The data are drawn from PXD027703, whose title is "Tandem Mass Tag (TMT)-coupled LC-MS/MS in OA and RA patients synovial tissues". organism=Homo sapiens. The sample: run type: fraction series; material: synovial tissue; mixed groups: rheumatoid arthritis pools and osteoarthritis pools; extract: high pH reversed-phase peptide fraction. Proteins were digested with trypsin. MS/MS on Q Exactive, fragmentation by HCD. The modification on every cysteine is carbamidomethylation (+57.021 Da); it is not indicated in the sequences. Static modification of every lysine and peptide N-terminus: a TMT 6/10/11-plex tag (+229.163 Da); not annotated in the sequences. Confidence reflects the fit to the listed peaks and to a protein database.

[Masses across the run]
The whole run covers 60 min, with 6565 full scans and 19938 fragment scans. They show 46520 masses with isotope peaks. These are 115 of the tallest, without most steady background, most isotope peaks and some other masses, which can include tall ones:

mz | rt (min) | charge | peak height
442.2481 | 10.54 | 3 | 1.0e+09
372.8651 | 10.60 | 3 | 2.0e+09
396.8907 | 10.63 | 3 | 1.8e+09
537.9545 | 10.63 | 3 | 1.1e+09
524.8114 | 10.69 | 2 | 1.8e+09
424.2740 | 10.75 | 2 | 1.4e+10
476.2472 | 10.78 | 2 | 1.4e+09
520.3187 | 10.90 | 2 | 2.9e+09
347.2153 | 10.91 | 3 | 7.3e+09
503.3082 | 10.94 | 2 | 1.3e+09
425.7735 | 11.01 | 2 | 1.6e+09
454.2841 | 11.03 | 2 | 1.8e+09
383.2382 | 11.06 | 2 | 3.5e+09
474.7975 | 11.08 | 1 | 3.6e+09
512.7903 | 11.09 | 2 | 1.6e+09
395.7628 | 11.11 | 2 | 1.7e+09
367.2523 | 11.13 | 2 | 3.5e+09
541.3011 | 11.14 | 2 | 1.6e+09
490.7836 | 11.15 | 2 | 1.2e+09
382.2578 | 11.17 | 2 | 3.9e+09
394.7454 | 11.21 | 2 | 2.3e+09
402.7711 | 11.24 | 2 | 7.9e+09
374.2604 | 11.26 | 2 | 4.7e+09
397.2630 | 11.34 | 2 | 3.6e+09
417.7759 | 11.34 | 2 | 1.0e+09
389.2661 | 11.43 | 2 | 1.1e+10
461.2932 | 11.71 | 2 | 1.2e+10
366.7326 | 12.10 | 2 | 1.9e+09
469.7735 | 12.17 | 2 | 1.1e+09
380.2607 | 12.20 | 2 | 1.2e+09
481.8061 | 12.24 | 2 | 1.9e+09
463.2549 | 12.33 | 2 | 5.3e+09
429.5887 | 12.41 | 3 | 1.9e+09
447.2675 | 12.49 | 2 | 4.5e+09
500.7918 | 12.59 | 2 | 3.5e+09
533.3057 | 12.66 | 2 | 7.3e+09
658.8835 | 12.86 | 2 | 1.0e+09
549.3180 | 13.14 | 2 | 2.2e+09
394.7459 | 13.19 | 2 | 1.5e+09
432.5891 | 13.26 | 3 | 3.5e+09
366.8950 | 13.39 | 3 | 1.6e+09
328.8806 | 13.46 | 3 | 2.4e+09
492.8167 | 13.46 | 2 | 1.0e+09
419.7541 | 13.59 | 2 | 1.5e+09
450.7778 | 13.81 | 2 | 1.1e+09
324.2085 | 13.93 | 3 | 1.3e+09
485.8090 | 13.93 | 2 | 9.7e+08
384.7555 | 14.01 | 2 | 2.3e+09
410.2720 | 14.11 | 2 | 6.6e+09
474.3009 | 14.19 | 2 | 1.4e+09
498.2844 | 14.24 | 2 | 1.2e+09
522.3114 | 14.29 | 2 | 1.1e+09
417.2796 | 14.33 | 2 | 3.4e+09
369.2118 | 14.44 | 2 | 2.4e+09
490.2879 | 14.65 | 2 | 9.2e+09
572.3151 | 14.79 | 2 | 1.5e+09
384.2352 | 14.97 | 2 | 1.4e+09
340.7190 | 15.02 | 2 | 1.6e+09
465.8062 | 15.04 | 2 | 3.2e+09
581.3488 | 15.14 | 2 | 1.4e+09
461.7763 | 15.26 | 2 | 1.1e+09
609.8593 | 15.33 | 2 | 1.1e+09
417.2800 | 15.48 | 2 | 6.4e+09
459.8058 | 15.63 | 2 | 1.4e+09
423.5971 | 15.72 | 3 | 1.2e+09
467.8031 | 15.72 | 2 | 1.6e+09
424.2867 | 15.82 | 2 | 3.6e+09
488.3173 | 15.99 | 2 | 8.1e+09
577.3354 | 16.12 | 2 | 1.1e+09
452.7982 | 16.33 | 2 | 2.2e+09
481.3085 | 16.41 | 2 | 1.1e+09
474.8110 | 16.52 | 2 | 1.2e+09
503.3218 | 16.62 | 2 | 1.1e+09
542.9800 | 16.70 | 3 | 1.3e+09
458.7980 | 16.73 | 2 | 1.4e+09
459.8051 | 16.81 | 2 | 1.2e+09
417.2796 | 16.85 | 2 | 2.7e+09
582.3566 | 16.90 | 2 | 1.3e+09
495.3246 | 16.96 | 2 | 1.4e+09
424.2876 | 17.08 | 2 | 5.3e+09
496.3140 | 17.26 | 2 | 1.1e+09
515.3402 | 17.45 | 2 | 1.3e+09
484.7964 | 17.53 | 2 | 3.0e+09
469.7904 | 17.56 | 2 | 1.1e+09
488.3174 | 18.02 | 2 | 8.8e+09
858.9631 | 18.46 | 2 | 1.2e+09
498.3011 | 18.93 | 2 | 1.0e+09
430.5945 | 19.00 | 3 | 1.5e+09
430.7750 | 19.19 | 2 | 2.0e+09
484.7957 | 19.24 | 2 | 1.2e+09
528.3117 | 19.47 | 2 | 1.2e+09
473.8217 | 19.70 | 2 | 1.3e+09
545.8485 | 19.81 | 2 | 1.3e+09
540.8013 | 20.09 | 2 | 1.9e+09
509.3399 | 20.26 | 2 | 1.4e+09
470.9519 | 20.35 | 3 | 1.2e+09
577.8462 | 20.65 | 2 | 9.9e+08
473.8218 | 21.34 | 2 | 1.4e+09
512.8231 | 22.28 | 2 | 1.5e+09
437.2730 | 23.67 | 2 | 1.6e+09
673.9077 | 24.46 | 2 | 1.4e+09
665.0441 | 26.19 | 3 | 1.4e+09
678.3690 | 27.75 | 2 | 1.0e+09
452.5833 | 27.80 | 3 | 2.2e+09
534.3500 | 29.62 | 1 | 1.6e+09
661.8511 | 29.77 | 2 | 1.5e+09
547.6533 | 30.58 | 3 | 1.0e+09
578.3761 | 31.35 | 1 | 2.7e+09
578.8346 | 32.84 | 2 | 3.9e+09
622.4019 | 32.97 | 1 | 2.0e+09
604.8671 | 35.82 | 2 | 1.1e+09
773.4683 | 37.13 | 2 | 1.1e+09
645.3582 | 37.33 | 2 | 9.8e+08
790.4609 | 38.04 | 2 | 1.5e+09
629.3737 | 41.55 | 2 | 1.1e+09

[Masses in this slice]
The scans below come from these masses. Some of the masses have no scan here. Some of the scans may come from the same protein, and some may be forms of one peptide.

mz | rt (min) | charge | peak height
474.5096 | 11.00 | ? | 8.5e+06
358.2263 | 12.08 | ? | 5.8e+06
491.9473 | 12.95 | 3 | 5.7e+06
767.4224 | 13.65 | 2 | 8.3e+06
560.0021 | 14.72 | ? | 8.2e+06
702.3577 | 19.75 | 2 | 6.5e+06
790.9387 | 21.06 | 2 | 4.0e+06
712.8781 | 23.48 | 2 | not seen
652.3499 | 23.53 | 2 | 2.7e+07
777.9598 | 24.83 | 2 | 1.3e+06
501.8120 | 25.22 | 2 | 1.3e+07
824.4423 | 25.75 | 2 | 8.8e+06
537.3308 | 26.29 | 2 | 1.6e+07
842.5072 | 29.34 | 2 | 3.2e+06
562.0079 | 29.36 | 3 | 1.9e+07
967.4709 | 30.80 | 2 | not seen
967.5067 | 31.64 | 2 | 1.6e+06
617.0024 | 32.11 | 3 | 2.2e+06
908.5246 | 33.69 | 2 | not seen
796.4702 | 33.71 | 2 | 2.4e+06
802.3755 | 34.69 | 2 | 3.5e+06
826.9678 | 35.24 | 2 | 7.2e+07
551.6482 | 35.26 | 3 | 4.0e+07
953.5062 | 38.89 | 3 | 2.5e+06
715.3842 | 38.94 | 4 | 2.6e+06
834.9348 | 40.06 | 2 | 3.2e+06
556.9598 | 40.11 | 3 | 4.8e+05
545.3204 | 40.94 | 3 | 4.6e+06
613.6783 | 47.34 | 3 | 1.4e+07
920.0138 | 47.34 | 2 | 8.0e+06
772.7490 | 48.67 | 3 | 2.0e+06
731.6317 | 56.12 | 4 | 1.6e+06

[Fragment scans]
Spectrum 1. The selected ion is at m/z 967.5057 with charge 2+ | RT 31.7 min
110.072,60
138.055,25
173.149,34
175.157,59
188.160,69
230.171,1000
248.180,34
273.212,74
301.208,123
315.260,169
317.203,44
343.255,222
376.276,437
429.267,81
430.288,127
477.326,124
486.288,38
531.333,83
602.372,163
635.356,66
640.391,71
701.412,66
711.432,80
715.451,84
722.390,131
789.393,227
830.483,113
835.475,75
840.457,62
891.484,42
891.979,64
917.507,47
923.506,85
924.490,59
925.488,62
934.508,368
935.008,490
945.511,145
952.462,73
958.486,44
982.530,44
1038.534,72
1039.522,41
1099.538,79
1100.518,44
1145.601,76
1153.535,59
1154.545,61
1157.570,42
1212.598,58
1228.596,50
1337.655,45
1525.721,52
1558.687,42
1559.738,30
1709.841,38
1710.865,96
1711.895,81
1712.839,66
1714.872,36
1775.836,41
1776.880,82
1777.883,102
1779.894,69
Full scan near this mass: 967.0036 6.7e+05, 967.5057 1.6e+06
Fragment matches: 230.171: tag ion, 273.212: a1, 301.208: b1, 376.276: y1, 429.267: b2, 486.288: b3, 635.356: y4, 722.390: y5, 789.393: b6, 835.475: y6, 952.462: b7, 958.486: parent-H2O^2, 982.530: y7, 1099.538: b8, 1145.601: y8, 1212.598: b9
Peptide: AQGSTDYFLSSGDK (99%)
From: Phytanoyl-CoA dioxygenase domain-containing protein 1 (PHYHD1, Q5SRE7)

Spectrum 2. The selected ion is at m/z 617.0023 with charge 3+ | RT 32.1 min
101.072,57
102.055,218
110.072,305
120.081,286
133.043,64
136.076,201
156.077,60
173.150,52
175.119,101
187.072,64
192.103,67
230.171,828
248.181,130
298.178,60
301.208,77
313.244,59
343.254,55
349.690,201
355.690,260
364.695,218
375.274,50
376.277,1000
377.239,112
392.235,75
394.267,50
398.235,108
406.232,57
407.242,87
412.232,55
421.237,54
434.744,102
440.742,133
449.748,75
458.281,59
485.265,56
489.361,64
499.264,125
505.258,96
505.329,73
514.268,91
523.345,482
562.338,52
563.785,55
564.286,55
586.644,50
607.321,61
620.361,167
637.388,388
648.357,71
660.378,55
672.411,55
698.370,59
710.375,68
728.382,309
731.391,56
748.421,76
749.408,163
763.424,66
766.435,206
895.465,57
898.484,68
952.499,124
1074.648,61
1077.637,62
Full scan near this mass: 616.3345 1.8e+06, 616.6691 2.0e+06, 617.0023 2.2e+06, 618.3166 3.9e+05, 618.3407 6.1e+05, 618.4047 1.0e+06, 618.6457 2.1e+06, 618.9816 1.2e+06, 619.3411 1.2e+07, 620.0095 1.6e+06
Fragment matches: 102.055: imm E, 120.081: imm F, 230.171: tag ion, 343.254: b1, 376.277: y1, 523.345: y2, 620.361: y3-NH3, 637.388: y3
Peptide: LGVFSEM[Oxidation]EANFK via the M+3 peak (35%); alternatively something unlisted (65%)
From: Acidic fibroblast growth factor intracellular-binding protein (FIBP, O43427), if the peptide is right

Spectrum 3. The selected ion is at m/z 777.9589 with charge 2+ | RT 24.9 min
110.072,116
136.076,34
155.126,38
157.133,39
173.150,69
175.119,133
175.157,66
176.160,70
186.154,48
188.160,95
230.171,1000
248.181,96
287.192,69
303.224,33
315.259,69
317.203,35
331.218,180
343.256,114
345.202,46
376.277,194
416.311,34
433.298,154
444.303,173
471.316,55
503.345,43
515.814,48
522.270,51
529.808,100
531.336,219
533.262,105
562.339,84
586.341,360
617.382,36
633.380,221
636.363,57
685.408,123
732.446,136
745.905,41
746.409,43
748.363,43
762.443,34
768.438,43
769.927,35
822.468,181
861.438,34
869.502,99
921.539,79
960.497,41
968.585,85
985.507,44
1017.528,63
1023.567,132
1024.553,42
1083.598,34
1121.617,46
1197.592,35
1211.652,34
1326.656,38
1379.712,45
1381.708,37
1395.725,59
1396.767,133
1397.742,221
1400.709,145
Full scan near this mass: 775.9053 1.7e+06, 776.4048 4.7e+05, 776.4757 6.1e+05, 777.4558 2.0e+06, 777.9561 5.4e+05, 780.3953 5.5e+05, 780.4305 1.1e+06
Fragment matches: 110.072: imm H, 230.171: tag ion, 315.259: a1, 343.256: b1, 376.277: y1, 433.298: y2, 471.316: b2, 562.339: y3, 586.341: b3, 633.380: y4, 685.408: b4, 732.446: y5, 822.468: b5, 869.502: y6, 921.539: b6, 968.585: y7, 1083.598: y8, 1121.617: b8, 1211.652: y9
Peptide: LQDVHVAEGK via the M+1 peak (99%)
From: Myosin light chain kinase, smooth muscle (MYLK, Q15746)

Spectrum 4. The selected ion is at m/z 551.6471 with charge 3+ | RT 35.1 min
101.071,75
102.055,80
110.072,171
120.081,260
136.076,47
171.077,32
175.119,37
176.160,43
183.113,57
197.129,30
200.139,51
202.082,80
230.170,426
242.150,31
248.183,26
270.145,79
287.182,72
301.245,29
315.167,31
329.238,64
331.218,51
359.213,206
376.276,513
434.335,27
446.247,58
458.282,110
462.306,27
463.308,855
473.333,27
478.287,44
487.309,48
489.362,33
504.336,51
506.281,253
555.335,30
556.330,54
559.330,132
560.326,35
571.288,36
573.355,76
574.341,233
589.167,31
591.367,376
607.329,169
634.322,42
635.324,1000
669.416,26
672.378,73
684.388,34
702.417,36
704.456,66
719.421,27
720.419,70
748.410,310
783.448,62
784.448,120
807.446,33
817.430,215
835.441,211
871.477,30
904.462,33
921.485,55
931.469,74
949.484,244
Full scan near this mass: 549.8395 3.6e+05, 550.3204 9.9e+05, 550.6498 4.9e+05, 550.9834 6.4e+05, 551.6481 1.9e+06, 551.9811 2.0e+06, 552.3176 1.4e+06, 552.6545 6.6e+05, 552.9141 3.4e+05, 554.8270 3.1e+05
Fragment matches: 101.071: imm Q, 102.055: imm E, 120.081: imm F, 202.082: internal SN, 230.170: tag ion, 242.150: internal LQ, 287.182: y3-H2O^2, 315.167: internal ISN, 331.218: a1, 359.213: b1, 376.276: y1, 463.308: y2, 478.287: a2, 506.281: b2, 573.355: y3-H2O, 574.341: y3-NH3, 591.367: y3, 607.329: a3, 635.324: b3, 704.456: y4, 720.419: a4, 748.410: b4, 807.446: a5, 817.430: b5-H2O, 835.441: b5, 921.485: a6, 931.469: b6-H2O, 949.484: b6
Peptide: EFEISNLQSK (99%)
From: Myosin-2 (MYH2, Q9UKX2)

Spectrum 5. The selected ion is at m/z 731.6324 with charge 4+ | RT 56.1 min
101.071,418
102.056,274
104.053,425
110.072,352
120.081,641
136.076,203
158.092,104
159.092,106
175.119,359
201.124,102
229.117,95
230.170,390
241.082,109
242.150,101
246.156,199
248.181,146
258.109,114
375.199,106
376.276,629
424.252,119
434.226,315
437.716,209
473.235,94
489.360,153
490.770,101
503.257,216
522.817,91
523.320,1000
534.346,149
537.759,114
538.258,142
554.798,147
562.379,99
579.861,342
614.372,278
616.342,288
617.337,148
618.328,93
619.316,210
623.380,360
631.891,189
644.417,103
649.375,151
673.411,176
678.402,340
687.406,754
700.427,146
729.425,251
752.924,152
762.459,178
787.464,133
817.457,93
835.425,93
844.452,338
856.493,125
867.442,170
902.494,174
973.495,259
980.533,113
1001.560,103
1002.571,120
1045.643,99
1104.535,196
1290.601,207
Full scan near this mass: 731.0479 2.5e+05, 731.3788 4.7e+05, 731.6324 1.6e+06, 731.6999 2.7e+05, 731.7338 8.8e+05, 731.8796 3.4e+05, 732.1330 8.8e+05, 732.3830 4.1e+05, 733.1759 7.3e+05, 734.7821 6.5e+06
Fragment matches: 101.071: imm Q, 102.056: imm E, 104.053: imm M, 158.092: y1-NH3, 175.119: y1, 201.124: internal IS, 229.117: internal DI, 230.170: tag ion, 242.150: internal LQ, 246.156: y2, 258.109: internal QE, 375.199: y3, 503.257: y4, 523.320: b5^2, 579.861: b6^2, 614.372: b7-H2O^2, 616.342: y5, 623.380: b7^2, 678.402: b8-H2O^2, 687.406: b8^2, 729.425: y6, 752.924: b9^2, 844.452: y7, 973.495: y8, 1104.535: y9, 1290.601: y11
Peptide: KLETDISQMQGEMEDILQEAR via the M+1 peak (98%)
From: Myosin-2 (MYH2, Q9UKX2)

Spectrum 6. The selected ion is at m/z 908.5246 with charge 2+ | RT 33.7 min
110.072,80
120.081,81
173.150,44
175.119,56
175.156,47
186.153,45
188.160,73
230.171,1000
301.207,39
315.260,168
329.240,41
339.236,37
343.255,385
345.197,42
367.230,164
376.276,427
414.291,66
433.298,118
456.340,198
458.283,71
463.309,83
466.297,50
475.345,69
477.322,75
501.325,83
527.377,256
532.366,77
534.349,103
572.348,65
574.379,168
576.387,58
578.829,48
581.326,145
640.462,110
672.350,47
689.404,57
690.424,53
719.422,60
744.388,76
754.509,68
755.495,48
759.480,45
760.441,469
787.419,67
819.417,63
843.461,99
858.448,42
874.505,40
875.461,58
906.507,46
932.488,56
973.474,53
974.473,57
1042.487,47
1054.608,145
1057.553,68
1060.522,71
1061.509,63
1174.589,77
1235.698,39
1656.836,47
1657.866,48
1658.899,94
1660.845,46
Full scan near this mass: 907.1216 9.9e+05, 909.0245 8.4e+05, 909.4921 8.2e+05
Fragment matches: 110.072: imm H, 230.171: tag ion, 339.236: a1, 367.230: b1, 376.276: y1, 433.298: y2, 466.297: b2, 532.366: y3, 581.326: b3, 744.388: b4, 843.461: b5, 1057.553: b7
Peptide: HVDYVVDQVVGK (99%)
From: DNA topoisomerase 2-beta (TOP2B, Q02880)
Apparently also in the isolation window: LIAINANDPEASK, charge 2, m/z 907.53; its peaks: 456.340: b2, 463.309: y2, 527.377: b3, 534.349: y3, 640.462: b4, 760.441: y5, 1054.608: b8, 1174.589: y9

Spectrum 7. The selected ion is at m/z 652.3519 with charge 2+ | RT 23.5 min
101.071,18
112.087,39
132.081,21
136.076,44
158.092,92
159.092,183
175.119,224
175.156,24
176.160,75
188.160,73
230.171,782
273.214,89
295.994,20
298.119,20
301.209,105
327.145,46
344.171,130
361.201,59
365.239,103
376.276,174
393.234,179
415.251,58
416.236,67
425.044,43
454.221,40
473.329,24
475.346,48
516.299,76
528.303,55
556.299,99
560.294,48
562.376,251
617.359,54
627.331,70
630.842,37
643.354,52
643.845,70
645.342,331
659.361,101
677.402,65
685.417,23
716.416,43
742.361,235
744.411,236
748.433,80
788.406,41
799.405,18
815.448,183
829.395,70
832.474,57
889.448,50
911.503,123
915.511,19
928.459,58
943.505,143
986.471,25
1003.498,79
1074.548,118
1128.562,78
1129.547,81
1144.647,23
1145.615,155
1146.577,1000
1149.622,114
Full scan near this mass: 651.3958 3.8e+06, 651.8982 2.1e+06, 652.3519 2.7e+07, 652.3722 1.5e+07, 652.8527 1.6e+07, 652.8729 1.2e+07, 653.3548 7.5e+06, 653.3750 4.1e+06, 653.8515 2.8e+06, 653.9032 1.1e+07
Fragment matches: 101.071: imm Q, 112.087: imm R-NH3, 158.092: y1-NH3, 159.092: imm W, 175.119: y1, 230.171: tag ion, 273.214: a1, 301.209: b1, 344.171: y2-NH3, 361.201: y2, 415.251: b2, 516.299: b3, 560.294: y4, 627.331: b4-H2O, 643.845: parent-NH3^2, 645.342: b4, 659.361: y5, 716.416: a5, 744.411: b5, 788.406: y6, 815.448: b6, 889.448: y7, 915.511: a7, 943.505: b7, 986.471: y8-NH3, 1003.498: y8
Peptide: ANTEVAQWR (99%)
From: Myosin-2 (MYH2, Q9UKX2)
Apparently also in the isolation window: YYADSVK, charge 2, m/z 652.37; its peaks: 376.276: y1, 475.346: y2, 556.299: b2, 562.376: y3, 677.402: y4, 742.361: b4, 829.395: b5, 911.503: y6, 928.459: b6

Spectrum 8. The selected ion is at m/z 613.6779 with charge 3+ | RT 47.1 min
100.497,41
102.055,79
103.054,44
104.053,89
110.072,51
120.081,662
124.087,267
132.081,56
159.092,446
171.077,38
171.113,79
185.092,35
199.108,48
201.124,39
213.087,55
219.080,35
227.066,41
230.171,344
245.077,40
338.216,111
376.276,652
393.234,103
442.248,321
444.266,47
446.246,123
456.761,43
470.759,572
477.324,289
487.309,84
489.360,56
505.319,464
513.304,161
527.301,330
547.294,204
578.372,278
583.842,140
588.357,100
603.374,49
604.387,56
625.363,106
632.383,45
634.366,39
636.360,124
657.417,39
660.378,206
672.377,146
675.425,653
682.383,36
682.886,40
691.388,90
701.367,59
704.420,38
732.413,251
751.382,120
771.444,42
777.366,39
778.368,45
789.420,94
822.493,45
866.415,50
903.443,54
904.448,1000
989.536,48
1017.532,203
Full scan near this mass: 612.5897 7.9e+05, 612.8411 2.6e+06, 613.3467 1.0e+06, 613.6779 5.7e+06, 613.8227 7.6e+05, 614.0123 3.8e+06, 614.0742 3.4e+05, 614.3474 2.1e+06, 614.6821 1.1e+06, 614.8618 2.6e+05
Fragment matches: 102.055: imm E, 120.081: imm F, 171.113: internal PT-CO, 199.108: internal PT, 227.066: internal ED-H2O, 230.171: tag ion, 245.077: internal ED, 338.216: y4^2, 376.276: y1, 446.246: b2, 477.324: y2, 547.294: b3, 578.372: y3, 632.383: a4, 657.417: y4-H2O, 660.378: b4, 675.425: y4, 789.420: b5, 822.493: y5, 904.448: b6, 989.536: a7, 1017.532: b7
Peptide: TDTLEDLFPTTK (99%)
From: X-ray repair cross-complementing protein 5 (XRCC5, P13010)

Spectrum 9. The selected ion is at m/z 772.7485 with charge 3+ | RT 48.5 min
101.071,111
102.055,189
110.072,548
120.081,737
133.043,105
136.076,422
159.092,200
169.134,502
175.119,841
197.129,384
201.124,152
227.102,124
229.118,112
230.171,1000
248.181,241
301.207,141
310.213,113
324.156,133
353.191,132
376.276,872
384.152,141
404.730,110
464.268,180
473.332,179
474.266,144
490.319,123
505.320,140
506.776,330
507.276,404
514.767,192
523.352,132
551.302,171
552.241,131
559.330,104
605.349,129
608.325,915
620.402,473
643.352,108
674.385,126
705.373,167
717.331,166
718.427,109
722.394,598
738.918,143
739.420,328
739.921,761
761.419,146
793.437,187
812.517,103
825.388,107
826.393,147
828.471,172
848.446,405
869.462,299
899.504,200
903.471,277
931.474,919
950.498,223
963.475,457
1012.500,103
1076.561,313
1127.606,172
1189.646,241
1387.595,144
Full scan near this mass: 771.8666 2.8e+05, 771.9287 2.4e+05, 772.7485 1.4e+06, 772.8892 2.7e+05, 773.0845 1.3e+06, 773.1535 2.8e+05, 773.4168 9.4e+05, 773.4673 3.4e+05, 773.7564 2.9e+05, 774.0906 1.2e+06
Fragment matches: 102.055: imm E, 120.081: imm F, 175.119: y1, 230.171: tag ion, 310.213: internal PVL, 324.156: internal PPE, 464.268: b2, 474.266: y4, 551.302: b3, 608.325: b4, 674.385: y6, 705.373: b5, 761.419: y7, 848.446: y8, 931.474: b7, 963.475: y9, 1076.561: y10, 1127.606: b9, 1189.646: y11
Peptide: SFSGPPEPVLLDSSSILADR (99%)
From: Protein transport protein Sec23A (SEC23A, Q15436)

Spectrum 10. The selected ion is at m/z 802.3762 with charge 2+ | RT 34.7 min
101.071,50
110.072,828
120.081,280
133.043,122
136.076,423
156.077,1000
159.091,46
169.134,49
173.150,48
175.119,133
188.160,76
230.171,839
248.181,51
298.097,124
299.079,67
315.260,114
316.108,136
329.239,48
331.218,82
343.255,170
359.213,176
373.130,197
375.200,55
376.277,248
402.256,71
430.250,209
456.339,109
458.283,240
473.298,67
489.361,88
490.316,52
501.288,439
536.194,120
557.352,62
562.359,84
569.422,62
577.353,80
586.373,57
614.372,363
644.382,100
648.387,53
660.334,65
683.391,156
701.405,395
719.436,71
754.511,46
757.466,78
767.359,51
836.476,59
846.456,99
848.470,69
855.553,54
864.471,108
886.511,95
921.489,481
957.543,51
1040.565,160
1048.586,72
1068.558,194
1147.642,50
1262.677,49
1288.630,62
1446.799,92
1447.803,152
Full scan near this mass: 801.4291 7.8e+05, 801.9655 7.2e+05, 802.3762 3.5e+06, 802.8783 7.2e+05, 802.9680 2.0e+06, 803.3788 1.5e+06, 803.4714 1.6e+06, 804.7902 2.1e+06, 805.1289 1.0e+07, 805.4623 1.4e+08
Fragment matches: 110.072: imm H, 120.081: imm F, 133.043: imm C(cam), 136.076: imm Y, 156.077: y1, 230.171: tag ion, 298.097: y2-H2O, 316.108: y2, 331.218: a1, 359.213: b1, 373.130: y3, 402.256: a2, 430.250: b2, 473.298: a3, 501.288: b3, 536.194: y4, 586.373: a4, 614.372: b4, 683.391: b5-H2O, 701.405: b5, 836.476: a6, 846.456: b6-H2O, 864.471: b6, 921.489: b7, 1040.565: a8, 1068.558: b8
Peptide: EAALSYGFYGCH (99%)
From: Phospholipase A2, membrane associated (PLA2G2A, P14555)

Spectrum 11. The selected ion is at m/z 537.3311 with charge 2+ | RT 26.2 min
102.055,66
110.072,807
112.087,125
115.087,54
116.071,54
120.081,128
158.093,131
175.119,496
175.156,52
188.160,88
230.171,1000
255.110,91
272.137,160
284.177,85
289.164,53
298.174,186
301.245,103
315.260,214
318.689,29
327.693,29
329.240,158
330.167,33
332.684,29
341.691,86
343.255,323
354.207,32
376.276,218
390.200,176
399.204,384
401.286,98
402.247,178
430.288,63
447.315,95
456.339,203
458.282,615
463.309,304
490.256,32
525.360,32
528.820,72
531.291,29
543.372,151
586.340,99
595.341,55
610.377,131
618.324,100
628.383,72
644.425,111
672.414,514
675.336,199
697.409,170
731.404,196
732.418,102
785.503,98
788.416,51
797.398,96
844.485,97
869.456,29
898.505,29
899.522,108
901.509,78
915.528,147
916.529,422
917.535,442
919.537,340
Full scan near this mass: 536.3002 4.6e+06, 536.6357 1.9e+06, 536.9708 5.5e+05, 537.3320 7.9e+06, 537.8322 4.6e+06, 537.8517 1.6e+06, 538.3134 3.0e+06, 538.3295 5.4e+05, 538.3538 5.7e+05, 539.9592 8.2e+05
Fragment matches: 102.055: imm E, 112.087: imm R-NH3, 158.093: y1-NH3, 175.119: y1, 230.171: tag ion, 272.137: y2-NH3, 289.164: y2, 315.260: a1, 330.167: internal ISE, 343.255: b1, 402.247: y3, 456.339: b2, 525.360: b3-H2O, 528.820: parent-NH3^2, 531.291: y4, 543.372: b3, 618.324: y5, 672.414: b4, 731.404: y6, 785.503: b5
Peptide: IISEINR (99%)
From: EMILIN-1 (EMILIN1, Q9Y6C2)
Apparently also in the isolation window: VCADLIR, charge 2, m/z 538.31; its peaks: 401.286: y3, 675.336: b4, 788.416: b5, 901.509: b6

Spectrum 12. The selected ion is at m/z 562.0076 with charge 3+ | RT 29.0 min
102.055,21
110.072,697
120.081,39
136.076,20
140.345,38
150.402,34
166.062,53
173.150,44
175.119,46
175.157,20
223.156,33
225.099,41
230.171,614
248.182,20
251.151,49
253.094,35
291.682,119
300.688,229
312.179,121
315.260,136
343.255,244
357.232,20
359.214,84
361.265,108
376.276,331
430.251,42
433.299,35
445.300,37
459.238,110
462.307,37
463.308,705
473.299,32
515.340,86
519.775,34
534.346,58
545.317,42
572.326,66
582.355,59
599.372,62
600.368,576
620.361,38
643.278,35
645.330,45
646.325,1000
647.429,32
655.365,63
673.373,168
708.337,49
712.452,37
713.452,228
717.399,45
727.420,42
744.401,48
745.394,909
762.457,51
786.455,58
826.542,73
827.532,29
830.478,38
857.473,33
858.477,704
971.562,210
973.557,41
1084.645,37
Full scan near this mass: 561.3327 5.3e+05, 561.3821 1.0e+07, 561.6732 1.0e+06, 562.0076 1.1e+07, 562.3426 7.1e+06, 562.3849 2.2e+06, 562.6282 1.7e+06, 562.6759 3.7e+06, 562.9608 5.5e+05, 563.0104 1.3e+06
Fragment matches: 102.055: imm E, 110.072: imm H, 223.156: y2-H2O^2, 225.099: internal HS, 230.171: tag ion, 251.151: internal IH, 291.682: y3-H2O^2, 300.688: y3^2, 357.232: y4^2, 359.214: b1, 376.276: y1, 430.251: b2, 445.300: y2-H2O, 463.308: y2, 582.355: y3-H2O, 600.368: y3, 646.325: b4, 713.452: y4, 717.399: a5, 745.394: b5, 826.542: y5, 830.478: a6, 858.477: b6, 971.562: b7, 1084.645: b8
Peptide: EATDVIIIHSK (99%)
From: Aminopeptidase N (ANPEP, P15144)

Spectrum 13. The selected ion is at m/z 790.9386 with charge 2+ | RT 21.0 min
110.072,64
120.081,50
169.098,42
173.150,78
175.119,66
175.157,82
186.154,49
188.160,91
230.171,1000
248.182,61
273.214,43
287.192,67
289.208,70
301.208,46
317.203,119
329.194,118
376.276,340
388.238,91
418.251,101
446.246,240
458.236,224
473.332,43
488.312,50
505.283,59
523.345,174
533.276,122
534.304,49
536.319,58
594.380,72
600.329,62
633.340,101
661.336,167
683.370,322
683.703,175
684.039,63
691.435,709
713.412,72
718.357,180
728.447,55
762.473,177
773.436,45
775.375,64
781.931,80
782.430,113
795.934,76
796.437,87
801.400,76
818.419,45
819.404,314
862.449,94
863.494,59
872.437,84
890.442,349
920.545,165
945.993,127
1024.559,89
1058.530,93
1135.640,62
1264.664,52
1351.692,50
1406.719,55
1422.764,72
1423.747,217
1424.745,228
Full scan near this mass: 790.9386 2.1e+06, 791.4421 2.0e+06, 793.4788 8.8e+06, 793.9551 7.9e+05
Fragment matches: 120.081: imm F, 169.098: internal AP, 230.171: tag ion, 289.208: a1, 317.203: b1, 376.276: y1, 418.251: a2, 446.246: b2, 505.283: a3, 523.345: y2, 533.276: b3, 594.380: y3, 633.340: a4, 661.336: b4, 691.435: y4, 718.357: b5, 762.473: y5, 781.931: parent-H2O^2, 782.430: parent-NH3^2, 801.400: b6-H2O, 819.404: b6, 862.449: a7, 872.437: b7-H2O, 890.442: b7, 920.545: y7, 1058.530: b9, 1135.640: y9, 1264.664: y10
Peptide: SESQGTAPAFK (99%)
From: Myosin light chain kinase, smooth muscle (MYLK, Q15746)

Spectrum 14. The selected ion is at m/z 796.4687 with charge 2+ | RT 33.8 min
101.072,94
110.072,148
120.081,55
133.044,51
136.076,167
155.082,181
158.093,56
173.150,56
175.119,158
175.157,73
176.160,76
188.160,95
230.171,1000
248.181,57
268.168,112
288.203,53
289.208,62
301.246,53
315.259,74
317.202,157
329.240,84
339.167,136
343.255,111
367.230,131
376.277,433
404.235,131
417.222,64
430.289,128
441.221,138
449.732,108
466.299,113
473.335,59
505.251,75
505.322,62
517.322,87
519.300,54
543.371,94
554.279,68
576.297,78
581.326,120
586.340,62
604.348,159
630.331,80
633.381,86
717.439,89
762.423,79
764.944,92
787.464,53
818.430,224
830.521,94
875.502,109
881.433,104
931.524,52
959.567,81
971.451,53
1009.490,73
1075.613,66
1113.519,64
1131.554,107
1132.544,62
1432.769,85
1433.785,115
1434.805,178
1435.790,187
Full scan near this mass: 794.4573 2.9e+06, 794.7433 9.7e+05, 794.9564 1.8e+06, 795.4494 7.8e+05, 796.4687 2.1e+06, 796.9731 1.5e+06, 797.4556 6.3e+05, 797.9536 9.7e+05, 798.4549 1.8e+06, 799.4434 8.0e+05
Fragment matches: 101.072: imm Q, 230.171: tag ion, 289.208: a1, 317.202: b1, 376.277: y1, 404.235: b2, 505.322: y2, 517.322: b3, 586.340: b4-H2O, 604.348: b4, 633.381: y3, 717.439: b5, 762.423: y4, 787.464: parent-H2O^2, 830.521: b6, 875.502: y5, 959.567: b7, 1075.613: y7
Peptide: SSISILEQEK (99%)
From: Alpha-L-iduronidase (IDUA, P35475)

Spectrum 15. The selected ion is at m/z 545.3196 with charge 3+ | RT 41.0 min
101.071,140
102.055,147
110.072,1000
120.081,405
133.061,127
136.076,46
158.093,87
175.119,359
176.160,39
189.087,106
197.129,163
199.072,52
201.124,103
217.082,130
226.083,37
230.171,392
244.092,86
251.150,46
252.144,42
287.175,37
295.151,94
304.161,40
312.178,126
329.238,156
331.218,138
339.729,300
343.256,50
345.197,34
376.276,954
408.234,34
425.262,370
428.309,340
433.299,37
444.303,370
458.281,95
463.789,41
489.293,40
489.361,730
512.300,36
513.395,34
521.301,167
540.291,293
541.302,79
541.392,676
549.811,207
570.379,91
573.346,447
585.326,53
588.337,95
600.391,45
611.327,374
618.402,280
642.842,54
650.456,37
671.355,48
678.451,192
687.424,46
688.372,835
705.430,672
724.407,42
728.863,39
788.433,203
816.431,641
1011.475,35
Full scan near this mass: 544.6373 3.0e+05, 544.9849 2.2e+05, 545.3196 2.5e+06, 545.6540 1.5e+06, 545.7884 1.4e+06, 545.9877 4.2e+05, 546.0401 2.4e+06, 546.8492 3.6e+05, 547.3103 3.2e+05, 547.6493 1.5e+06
Fragment matches: 101.071: imm Q, 102.055: imm E, 230.171: tag ion, 331.218: b1, 376.276: y1, 444.303: b2, 489.361: y2, 573.346: b3, 600.391: y3-H2O, 618.402: y3, 687.424: y4-H2O, 688.372: b4, 705.430: y4, 788.433: a5, 816.431: b5
Peptide: TLEDQLSELK (50%); alternatively TLEDQLSEIK (50%)
The I/L forms fit the peaks equally well.
From: Myosin-2 (MYH2, Q9UKX2) (or a close relative)

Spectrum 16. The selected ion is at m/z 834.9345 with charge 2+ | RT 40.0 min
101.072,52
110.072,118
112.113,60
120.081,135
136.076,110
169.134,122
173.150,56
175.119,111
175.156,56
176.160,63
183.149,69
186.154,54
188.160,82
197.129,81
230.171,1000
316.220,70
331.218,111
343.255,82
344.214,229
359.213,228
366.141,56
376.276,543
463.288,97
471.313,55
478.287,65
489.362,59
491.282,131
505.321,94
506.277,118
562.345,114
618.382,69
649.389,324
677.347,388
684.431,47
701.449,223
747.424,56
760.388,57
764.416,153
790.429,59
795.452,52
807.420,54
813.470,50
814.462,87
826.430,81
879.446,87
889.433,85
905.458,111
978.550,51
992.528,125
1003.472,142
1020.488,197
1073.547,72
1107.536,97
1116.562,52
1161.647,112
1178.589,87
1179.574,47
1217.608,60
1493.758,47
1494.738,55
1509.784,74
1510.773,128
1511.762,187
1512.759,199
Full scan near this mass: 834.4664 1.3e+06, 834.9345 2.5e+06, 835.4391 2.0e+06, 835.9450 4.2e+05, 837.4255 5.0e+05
Fragment matches: 120.081: imm F, 230.171: tag ion, 316.220: a1, 344.214: b1, 376.276: y1, 463.288: a2, 491.282: b2, 649.389: y3, 677.347: b4, 764.416: y4, 790.429: b5, 826.430: parent-NH3^2, 879.446: y5, 905.458: b6, 992.528: y6, 1020.488: b7, 1178.589: y8
Peptide: NFADIDDSWK (99%)
From: Alpha-galactosidase A (GLA, P06280)
Apparently also in the isolation window: IQCEENLTPVIGGYPVEK, charge 3, m/z 835.45; its peaks: 471.313: b2, 505.321: y2, 760.388: b4, 889.433: b5, 978.550: y7, 1003.472: b6, 1116.562: b7, 1217.608: b8

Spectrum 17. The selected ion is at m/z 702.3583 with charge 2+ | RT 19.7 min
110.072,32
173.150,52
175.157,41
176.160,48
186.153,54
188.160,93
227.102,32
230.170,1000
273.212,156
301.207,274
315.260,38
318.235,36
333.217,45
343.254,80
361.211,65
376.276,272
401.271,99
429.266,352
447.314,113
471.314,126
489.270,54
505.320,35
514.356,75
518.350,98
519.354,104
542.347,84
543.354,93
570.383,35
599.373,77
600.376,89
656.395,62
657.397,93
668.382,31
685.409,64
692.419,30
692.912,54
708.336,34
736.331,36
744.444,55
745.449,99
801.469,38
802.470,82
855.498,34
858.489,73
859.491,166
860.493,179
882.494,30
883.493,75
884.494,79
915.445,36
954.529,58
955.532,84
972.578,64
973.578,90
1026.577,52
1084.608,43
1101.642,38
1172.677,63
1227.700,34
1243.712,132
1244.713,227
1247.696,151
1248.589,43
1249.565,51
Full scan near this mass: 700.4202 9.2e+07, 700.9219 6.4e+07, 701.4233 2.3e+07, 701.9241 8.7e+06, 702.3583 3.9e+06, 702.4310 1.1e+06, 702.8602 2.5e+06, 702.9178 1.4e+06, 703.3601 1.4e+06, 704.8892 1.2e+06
Fragment matches: 230.170: tag ion, 333.217: a1, 361.211: b1, 376.276: y1, 489.270: b2, 505.320: y2, 668.382: y3, 708.336: a4, 736.331: b4, 915.445: y5
Peptide: MQSCYEK (90%)
From: Protein Niban 2 (NIBAN2, Q96TA1)

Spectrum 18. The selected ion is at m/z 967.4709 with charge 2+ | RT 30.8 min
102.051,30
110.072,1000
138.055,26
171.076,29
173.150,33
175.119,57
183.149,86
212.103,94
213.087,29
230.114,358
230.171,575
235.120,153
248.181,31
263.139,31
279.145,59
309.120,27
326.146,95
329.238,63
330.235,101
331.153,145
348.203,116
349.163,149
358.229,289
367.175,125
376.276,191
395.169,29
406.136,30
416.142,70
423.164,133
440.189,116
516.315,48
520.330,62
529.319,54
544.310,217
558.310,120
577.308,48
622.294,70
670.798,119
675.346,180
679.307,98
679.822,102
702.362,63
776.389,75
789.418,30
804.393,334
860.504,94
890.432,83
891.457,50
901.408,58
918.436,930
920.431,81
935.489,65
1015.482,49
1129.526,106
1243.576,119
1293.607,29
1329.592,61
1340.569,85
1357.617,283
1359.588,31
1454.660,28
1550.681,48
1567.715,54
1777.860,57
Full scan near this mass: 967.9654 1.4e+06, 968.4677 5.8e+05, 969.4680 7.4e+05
Fragment matches: 110.072: imm H, 212.103: y2-H2O, 213.087: y2-NH3, 230.114: y2, 230.171: tag ion, 235.120: internal HP, 326.146: internal NPN, 330.235: a1, 348.203: internal PIH, 349.163: y3-H2O, 358.229: b1, 367.175: y3, 440.189: internal NPNN, 516.315: a2, 544.310: b2, 577.308: y5, 675.346: b3, 804.393: b4, 901.408: b5-NH3, 918.436: b5, 1015.482: b6, 1129.526: b7, 1243.576: b8, 1357.617: b9, 1454.660: b10
Peptide: QWMENPNNNPIHPN (90%)
From: Aminopeptidase N (ANPEP, P15144)

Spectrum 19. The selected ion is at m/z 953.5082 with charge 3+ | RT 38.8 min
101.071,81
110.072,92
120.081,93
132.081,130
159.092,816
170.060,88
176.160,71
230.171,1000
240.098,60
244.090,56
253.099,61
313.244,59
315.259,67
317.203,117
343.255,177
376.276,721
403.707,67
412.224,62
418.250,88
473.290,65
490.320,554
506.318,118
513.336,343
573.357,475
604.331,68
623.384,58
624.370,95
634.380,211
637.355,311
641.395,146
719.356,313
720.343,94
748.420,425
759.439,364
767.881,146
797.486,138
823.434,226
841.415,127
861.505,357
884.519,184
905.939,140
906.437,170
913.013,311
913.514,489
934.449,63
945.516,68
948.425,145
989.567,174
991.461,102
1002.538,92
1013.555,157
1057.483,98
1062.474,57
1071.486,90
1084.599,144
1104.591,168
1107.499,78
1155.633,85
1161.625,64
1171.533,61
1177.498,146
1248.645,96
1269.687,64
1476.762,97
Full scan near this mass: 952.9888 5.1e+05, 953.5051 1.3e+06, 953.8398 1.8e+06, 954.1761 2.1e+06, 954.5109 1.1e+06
Fragment matches: 101.071: imm Q, 110.072: imm H, 230.171: tag ion, 315.259: a1, 343.255: b1, 376.276: y1, 506.318: b2, 513.336: y2, 623.384: y3-H2O, 624.370: y3-NH3, 634.380: b3, 641.395: y3, 748.420: b4, 797.486: y5, 861.505: b5, 884.519: y6, 989.567: b6, 1013.555: y7, 1084.599: y8, 1104.591: b7, 1155.633: y9, 1248.645: b9, 1269.687: y10, 1476.762: b11
Peptide: IYQNIQDGSLDLNAAESGVQHK (99%)
From: Ras-related protein Rab-14 (RAB14, P61106)

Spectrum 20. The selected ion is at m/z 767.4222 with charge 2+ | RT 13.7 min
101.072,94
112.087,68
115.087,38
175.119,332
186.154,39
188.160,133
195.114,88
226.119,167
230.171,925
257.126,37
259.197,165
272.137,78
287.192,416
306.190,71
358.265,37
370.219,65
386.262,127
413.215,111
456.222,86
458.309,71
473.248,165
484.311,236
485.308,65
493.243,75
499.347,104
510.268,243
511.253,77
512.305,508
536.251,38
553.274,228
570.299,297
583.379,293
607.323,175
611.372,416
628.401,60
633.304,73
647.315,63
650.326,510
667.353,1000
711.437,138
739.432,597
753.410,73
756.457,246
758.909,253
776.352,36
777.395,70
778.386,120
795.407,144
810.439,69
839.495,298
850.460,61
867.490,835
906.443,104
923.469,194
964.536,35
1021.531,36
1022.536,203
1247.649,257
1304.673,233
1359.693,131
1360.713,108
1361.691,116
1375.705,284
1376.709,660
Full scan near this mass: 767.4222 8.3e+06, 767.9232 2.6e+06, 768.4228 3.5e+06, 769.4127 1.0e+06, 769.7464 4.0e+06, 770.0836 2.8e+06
Fragment matches: 101.072: imm Q, 112.087: imm R-NH3, 175.119: y1, 195.114: internal PP, 226.119: internal PQ, 230.171: tag ion, 257.126: internal QQ, 259.197: a1, 272.137: y2-NH3, 287.192: b1, 456.222: y4-NH3, 473.248: y4, 484.311: a3, 493.243: internal PPPSN, 512.305: b3, 553.274: y5-NH3, 570.299: y5, 583.379: a4, 611.372: b4, 650.326: y6-NH3, 667.353: y6, 711.437: a5, 739.432: b5, 758.909: parent-NH3^2, 777.395: y7-H2O, 778.386: y7-NH3, 795.407: y7, 839.495: a6, 850.460: b6-NH3, 867.490: b6, 906.443: y8-NH3, 923.469: y8, 964.536: b7, 1022.536: y9, 1247.649: y11
Peptide: GPQVQQPPPSNR (99%)
From: Protein transport protein Sec23A (SEC23A, Q15436)

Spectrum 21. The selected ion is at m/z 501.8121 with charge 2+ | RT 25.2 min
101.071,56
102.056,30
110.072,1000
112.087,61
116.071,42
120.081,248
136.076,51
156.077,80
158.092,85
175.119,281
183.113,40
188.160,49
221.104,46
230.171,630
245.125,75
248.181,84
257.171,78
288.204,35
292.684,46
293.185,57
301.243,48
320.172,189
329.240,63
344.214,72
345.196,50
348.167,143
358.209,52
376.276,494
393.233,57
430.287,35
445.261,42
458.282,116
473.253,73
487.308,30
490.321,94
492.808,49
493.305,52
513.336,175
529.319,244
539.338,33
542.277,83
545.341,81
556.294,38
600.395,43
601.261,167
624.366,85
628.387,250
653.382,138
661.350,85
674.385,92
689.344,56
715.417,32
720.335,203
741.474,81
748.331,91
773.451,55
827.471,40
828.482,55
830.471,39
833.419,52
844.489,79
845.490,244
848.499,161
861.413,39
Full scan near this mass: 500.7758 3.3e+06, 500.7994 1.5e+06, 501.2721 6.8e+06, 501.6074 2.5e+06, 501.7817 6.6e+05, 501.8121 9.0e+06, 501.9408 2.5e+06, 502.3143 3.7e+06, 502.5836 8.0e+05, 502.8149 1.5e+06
Fragment matches: 102.056: imm E, 112.087: imm R-NH3, 158.092: y1-NH3, 175.119: y1, 230.171: tag ion, 245.125: y2-NH3, 301.243: a1, 329.240: b1, 358.209: y3-NH3, 430.287: a2, 458.282: b2, 492.808: parent-H2O^2, 493.305: parent-H2O^2 iso1, 529.319: b3, 545.341: y5, 600.395: a4, 628.387: b4, 674.385: y6, 741.474: b5
Peptide: VEAVLSR (99%)
From: EMILIN-1 (EMILIN1, Q9Y6C2)

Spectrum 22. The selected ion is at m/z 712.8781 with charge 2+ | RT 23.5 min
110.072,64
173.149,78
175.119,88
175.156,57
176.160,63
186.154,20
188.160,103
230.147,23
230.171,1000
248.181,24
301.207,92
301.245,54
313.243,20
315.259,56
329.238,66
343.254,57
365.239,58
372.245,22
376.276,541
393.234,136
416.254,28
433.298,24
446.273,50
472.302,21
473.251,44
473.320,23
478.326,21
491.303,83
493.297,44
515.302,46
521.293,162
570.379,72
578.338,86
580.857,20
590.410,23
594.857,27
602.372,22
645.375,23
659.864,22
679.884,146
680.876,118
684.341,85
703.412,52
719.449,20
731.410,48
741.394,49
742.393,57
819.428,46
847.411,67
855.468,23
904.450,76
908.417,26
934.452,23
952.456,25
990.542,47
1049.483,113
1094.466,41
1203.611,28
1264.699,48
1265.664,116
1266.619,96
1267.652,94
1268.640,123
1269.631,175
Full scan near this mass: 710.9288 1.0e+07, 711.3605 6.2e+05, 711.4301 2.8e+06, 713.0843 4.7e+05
Fragment matches: 230.171: tag ion, 365.239: a1, 376.276: y1, 393.234: b1, 491.303: y2, 493.297: a2, 521.293: b2, 578.338: y3, 741.394: y4, 819.428: a4, 847.411: b4, 904.450: y5, 934.452: b5, 1049.483: b6
Peptide: YQYYSN[Deamidated]K (99%)
From: Phospholipase A2, membrane associated (PLA2G2A, P14555)

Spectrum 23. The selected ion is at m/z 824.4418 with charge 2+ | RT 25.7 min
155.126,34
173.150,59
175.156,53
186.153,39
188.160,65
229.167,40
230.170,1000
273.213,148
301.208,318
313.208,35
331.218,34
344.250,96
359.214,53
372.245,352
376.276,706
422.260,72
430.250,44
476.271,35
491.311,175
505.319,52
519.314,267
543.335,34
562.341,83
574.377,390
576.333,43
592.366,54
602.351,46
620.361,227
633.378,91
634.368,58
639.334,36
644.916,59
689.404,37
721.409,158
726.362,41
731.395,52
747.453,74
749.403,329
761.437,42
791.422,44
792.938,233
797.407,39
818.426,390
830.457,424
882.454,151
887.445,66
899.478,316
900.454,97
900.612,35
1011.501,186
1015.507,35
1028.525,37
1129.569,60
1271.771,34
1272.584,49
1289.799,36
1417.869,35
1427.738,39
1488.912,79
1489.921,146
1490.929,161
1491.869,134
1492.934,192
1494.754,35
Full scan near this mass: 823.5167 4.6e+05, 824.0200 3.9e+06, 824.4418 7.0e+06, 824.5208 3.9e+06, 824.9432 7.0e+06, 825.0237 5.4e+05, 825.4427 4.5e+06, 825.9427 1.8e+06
Fragment matches: 230.170: tag ion, 273.213: a1, 301.208: b1, 344.250: a2, 372.245: b2, 376.276: y1, 519.314: b3, 592.366: a4, 602.351: b4-H2O, 620.361: b4, 721.409: a5, 731.395: b5-H2O, 749.403: b5, 1011.501: y6-NH3, 1028.525: y6
Peptide: AAFTEHDRDK (40%); alternatively AATFEHDRDK (35%); alternatively something unlisted (25%)
Two adjacent residues could be the other way round.

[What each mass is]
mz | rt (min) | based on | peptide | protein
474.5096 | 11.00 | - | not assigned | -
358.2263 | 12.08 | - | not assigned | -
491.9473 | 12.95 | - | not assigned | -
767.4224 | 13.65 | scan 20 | GPQVQQPPPSNR | SEC23A
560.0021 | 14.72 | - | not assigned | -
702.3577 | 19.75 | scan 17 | MQSCYEK | NIBAN2
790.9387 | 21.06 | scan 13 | SESQGTAPAFK | MYLK
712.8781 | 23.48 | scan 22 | YQYYSN[Deamidated]K | PLA2G2A
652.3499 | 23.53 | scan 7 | ANTEVAQWR | MYH2
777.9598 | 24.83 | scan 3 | LQDVHVAEGK via the M+1 peak | MYLK
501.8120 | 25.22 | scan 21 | VEAVLSR | EMILIN1
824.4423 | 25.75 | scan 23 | AAFTEHDRDK (only a guess) | -
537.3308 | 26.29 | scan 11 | IISEINR | EMILIN1
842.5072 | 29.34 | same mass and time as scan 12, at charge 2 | EATDVIIIHSK | ANPEP
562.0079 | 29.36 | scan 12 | EATDVIIIHSK | ANPEP
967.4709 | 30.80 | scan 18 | QWMENPNNNPIHPN | ANPEP
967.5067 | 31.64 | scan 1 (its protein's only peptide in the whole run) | AQGSTDYFLSSGDK | PHYHD1 (rests on one peptide)
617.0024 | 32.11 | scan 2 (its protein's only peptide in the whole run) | LGVFSEM[Oxidation]EANFK via the M+3 peak (only a guess) | FIBP, if the peptide is right (rests on one peptide)
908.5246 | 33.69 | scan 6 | HVDYVVDQVVGK | TOP2B
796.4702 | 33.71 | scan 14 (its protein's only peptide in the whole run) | SSISILEQEK | IDUA (rests on one peptide)
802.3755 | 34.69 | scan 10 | EAALSYGFYGCH | PLA2G2A
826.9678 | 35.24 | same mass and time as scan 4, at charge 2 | EFEISNLQSK | MYH2
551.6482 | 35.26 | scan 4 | EFEISNLQSK | MYH2
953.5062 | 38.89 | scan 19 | IYQNIQDGSLDLNAAESGVQHK | RAB14
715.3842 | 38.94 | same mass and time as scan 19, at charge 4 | IYQNIQDGSLDLNAAESGVQHK | RAB14
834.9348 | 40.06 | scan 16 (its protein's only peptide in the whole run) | NFADIDDSWK | GLA (rests on one peptide)
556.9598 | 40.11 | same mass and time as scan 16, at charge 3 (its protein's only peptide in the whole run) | NFADIDDSWK | GLA (rests on one peptide)
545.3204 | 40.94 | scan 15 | TLEDQLSELK (I or L uncertain) | MYH2 (or a close relative)
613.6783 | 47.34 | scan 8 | TDTLEDLFPTTK | XRCC5
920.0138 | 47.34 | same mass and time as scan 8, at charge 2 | TDTLEDLFPTTK | XRCC5
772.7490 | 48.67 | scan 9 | SFSGPPEPVLLDSSSILADR | SEC23A
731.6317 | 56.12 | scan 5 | KLETDISQMQGEMEDILQEAR via the M+1 peak | MYH2

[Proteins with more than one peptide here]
- Scans 3 and 13: 2 peptides of Myosin light chain kinase, smooth muscle (MYLK, Q15746). These scans cover residues 1091-1101 and 1104-1113 of its 1914 residues.
- Scans 4, 5, 7 and 15: 4 peptides of Myosin-2 (MYH2, Q9UKX2). These scans cover residues 1090-1099, 1257-1266, 1370-1378 and 1735-1755 of its 1941 residues. 1 of the peptides could also come from a close relative.
- Scans 9 and 20: 2 peptides of Protein transport protein Sec23A (SEC23A, Q15436). These scans cover residues 217-228 and 627-646 of its 765 residues.
- Scans 10 and 22: 2 peptides of Phospholipase A2, membrane associated (PLA2G2A, P14555). These scans cover residues 36-47 and 129-135 of its 144 residues.
- Scans 11 and 21: 2 peptides of EMILIN-1 (EMILIN1, Q9Y6C2). These scans cover residues 685-691 and 929-935 of its 1016 residues.
- Scans 12 and 18: 2 peptides of Aminopeptidase N (ANPEP, P15144). These scans cover residues 115-125 and 778-791 of its 967 residues.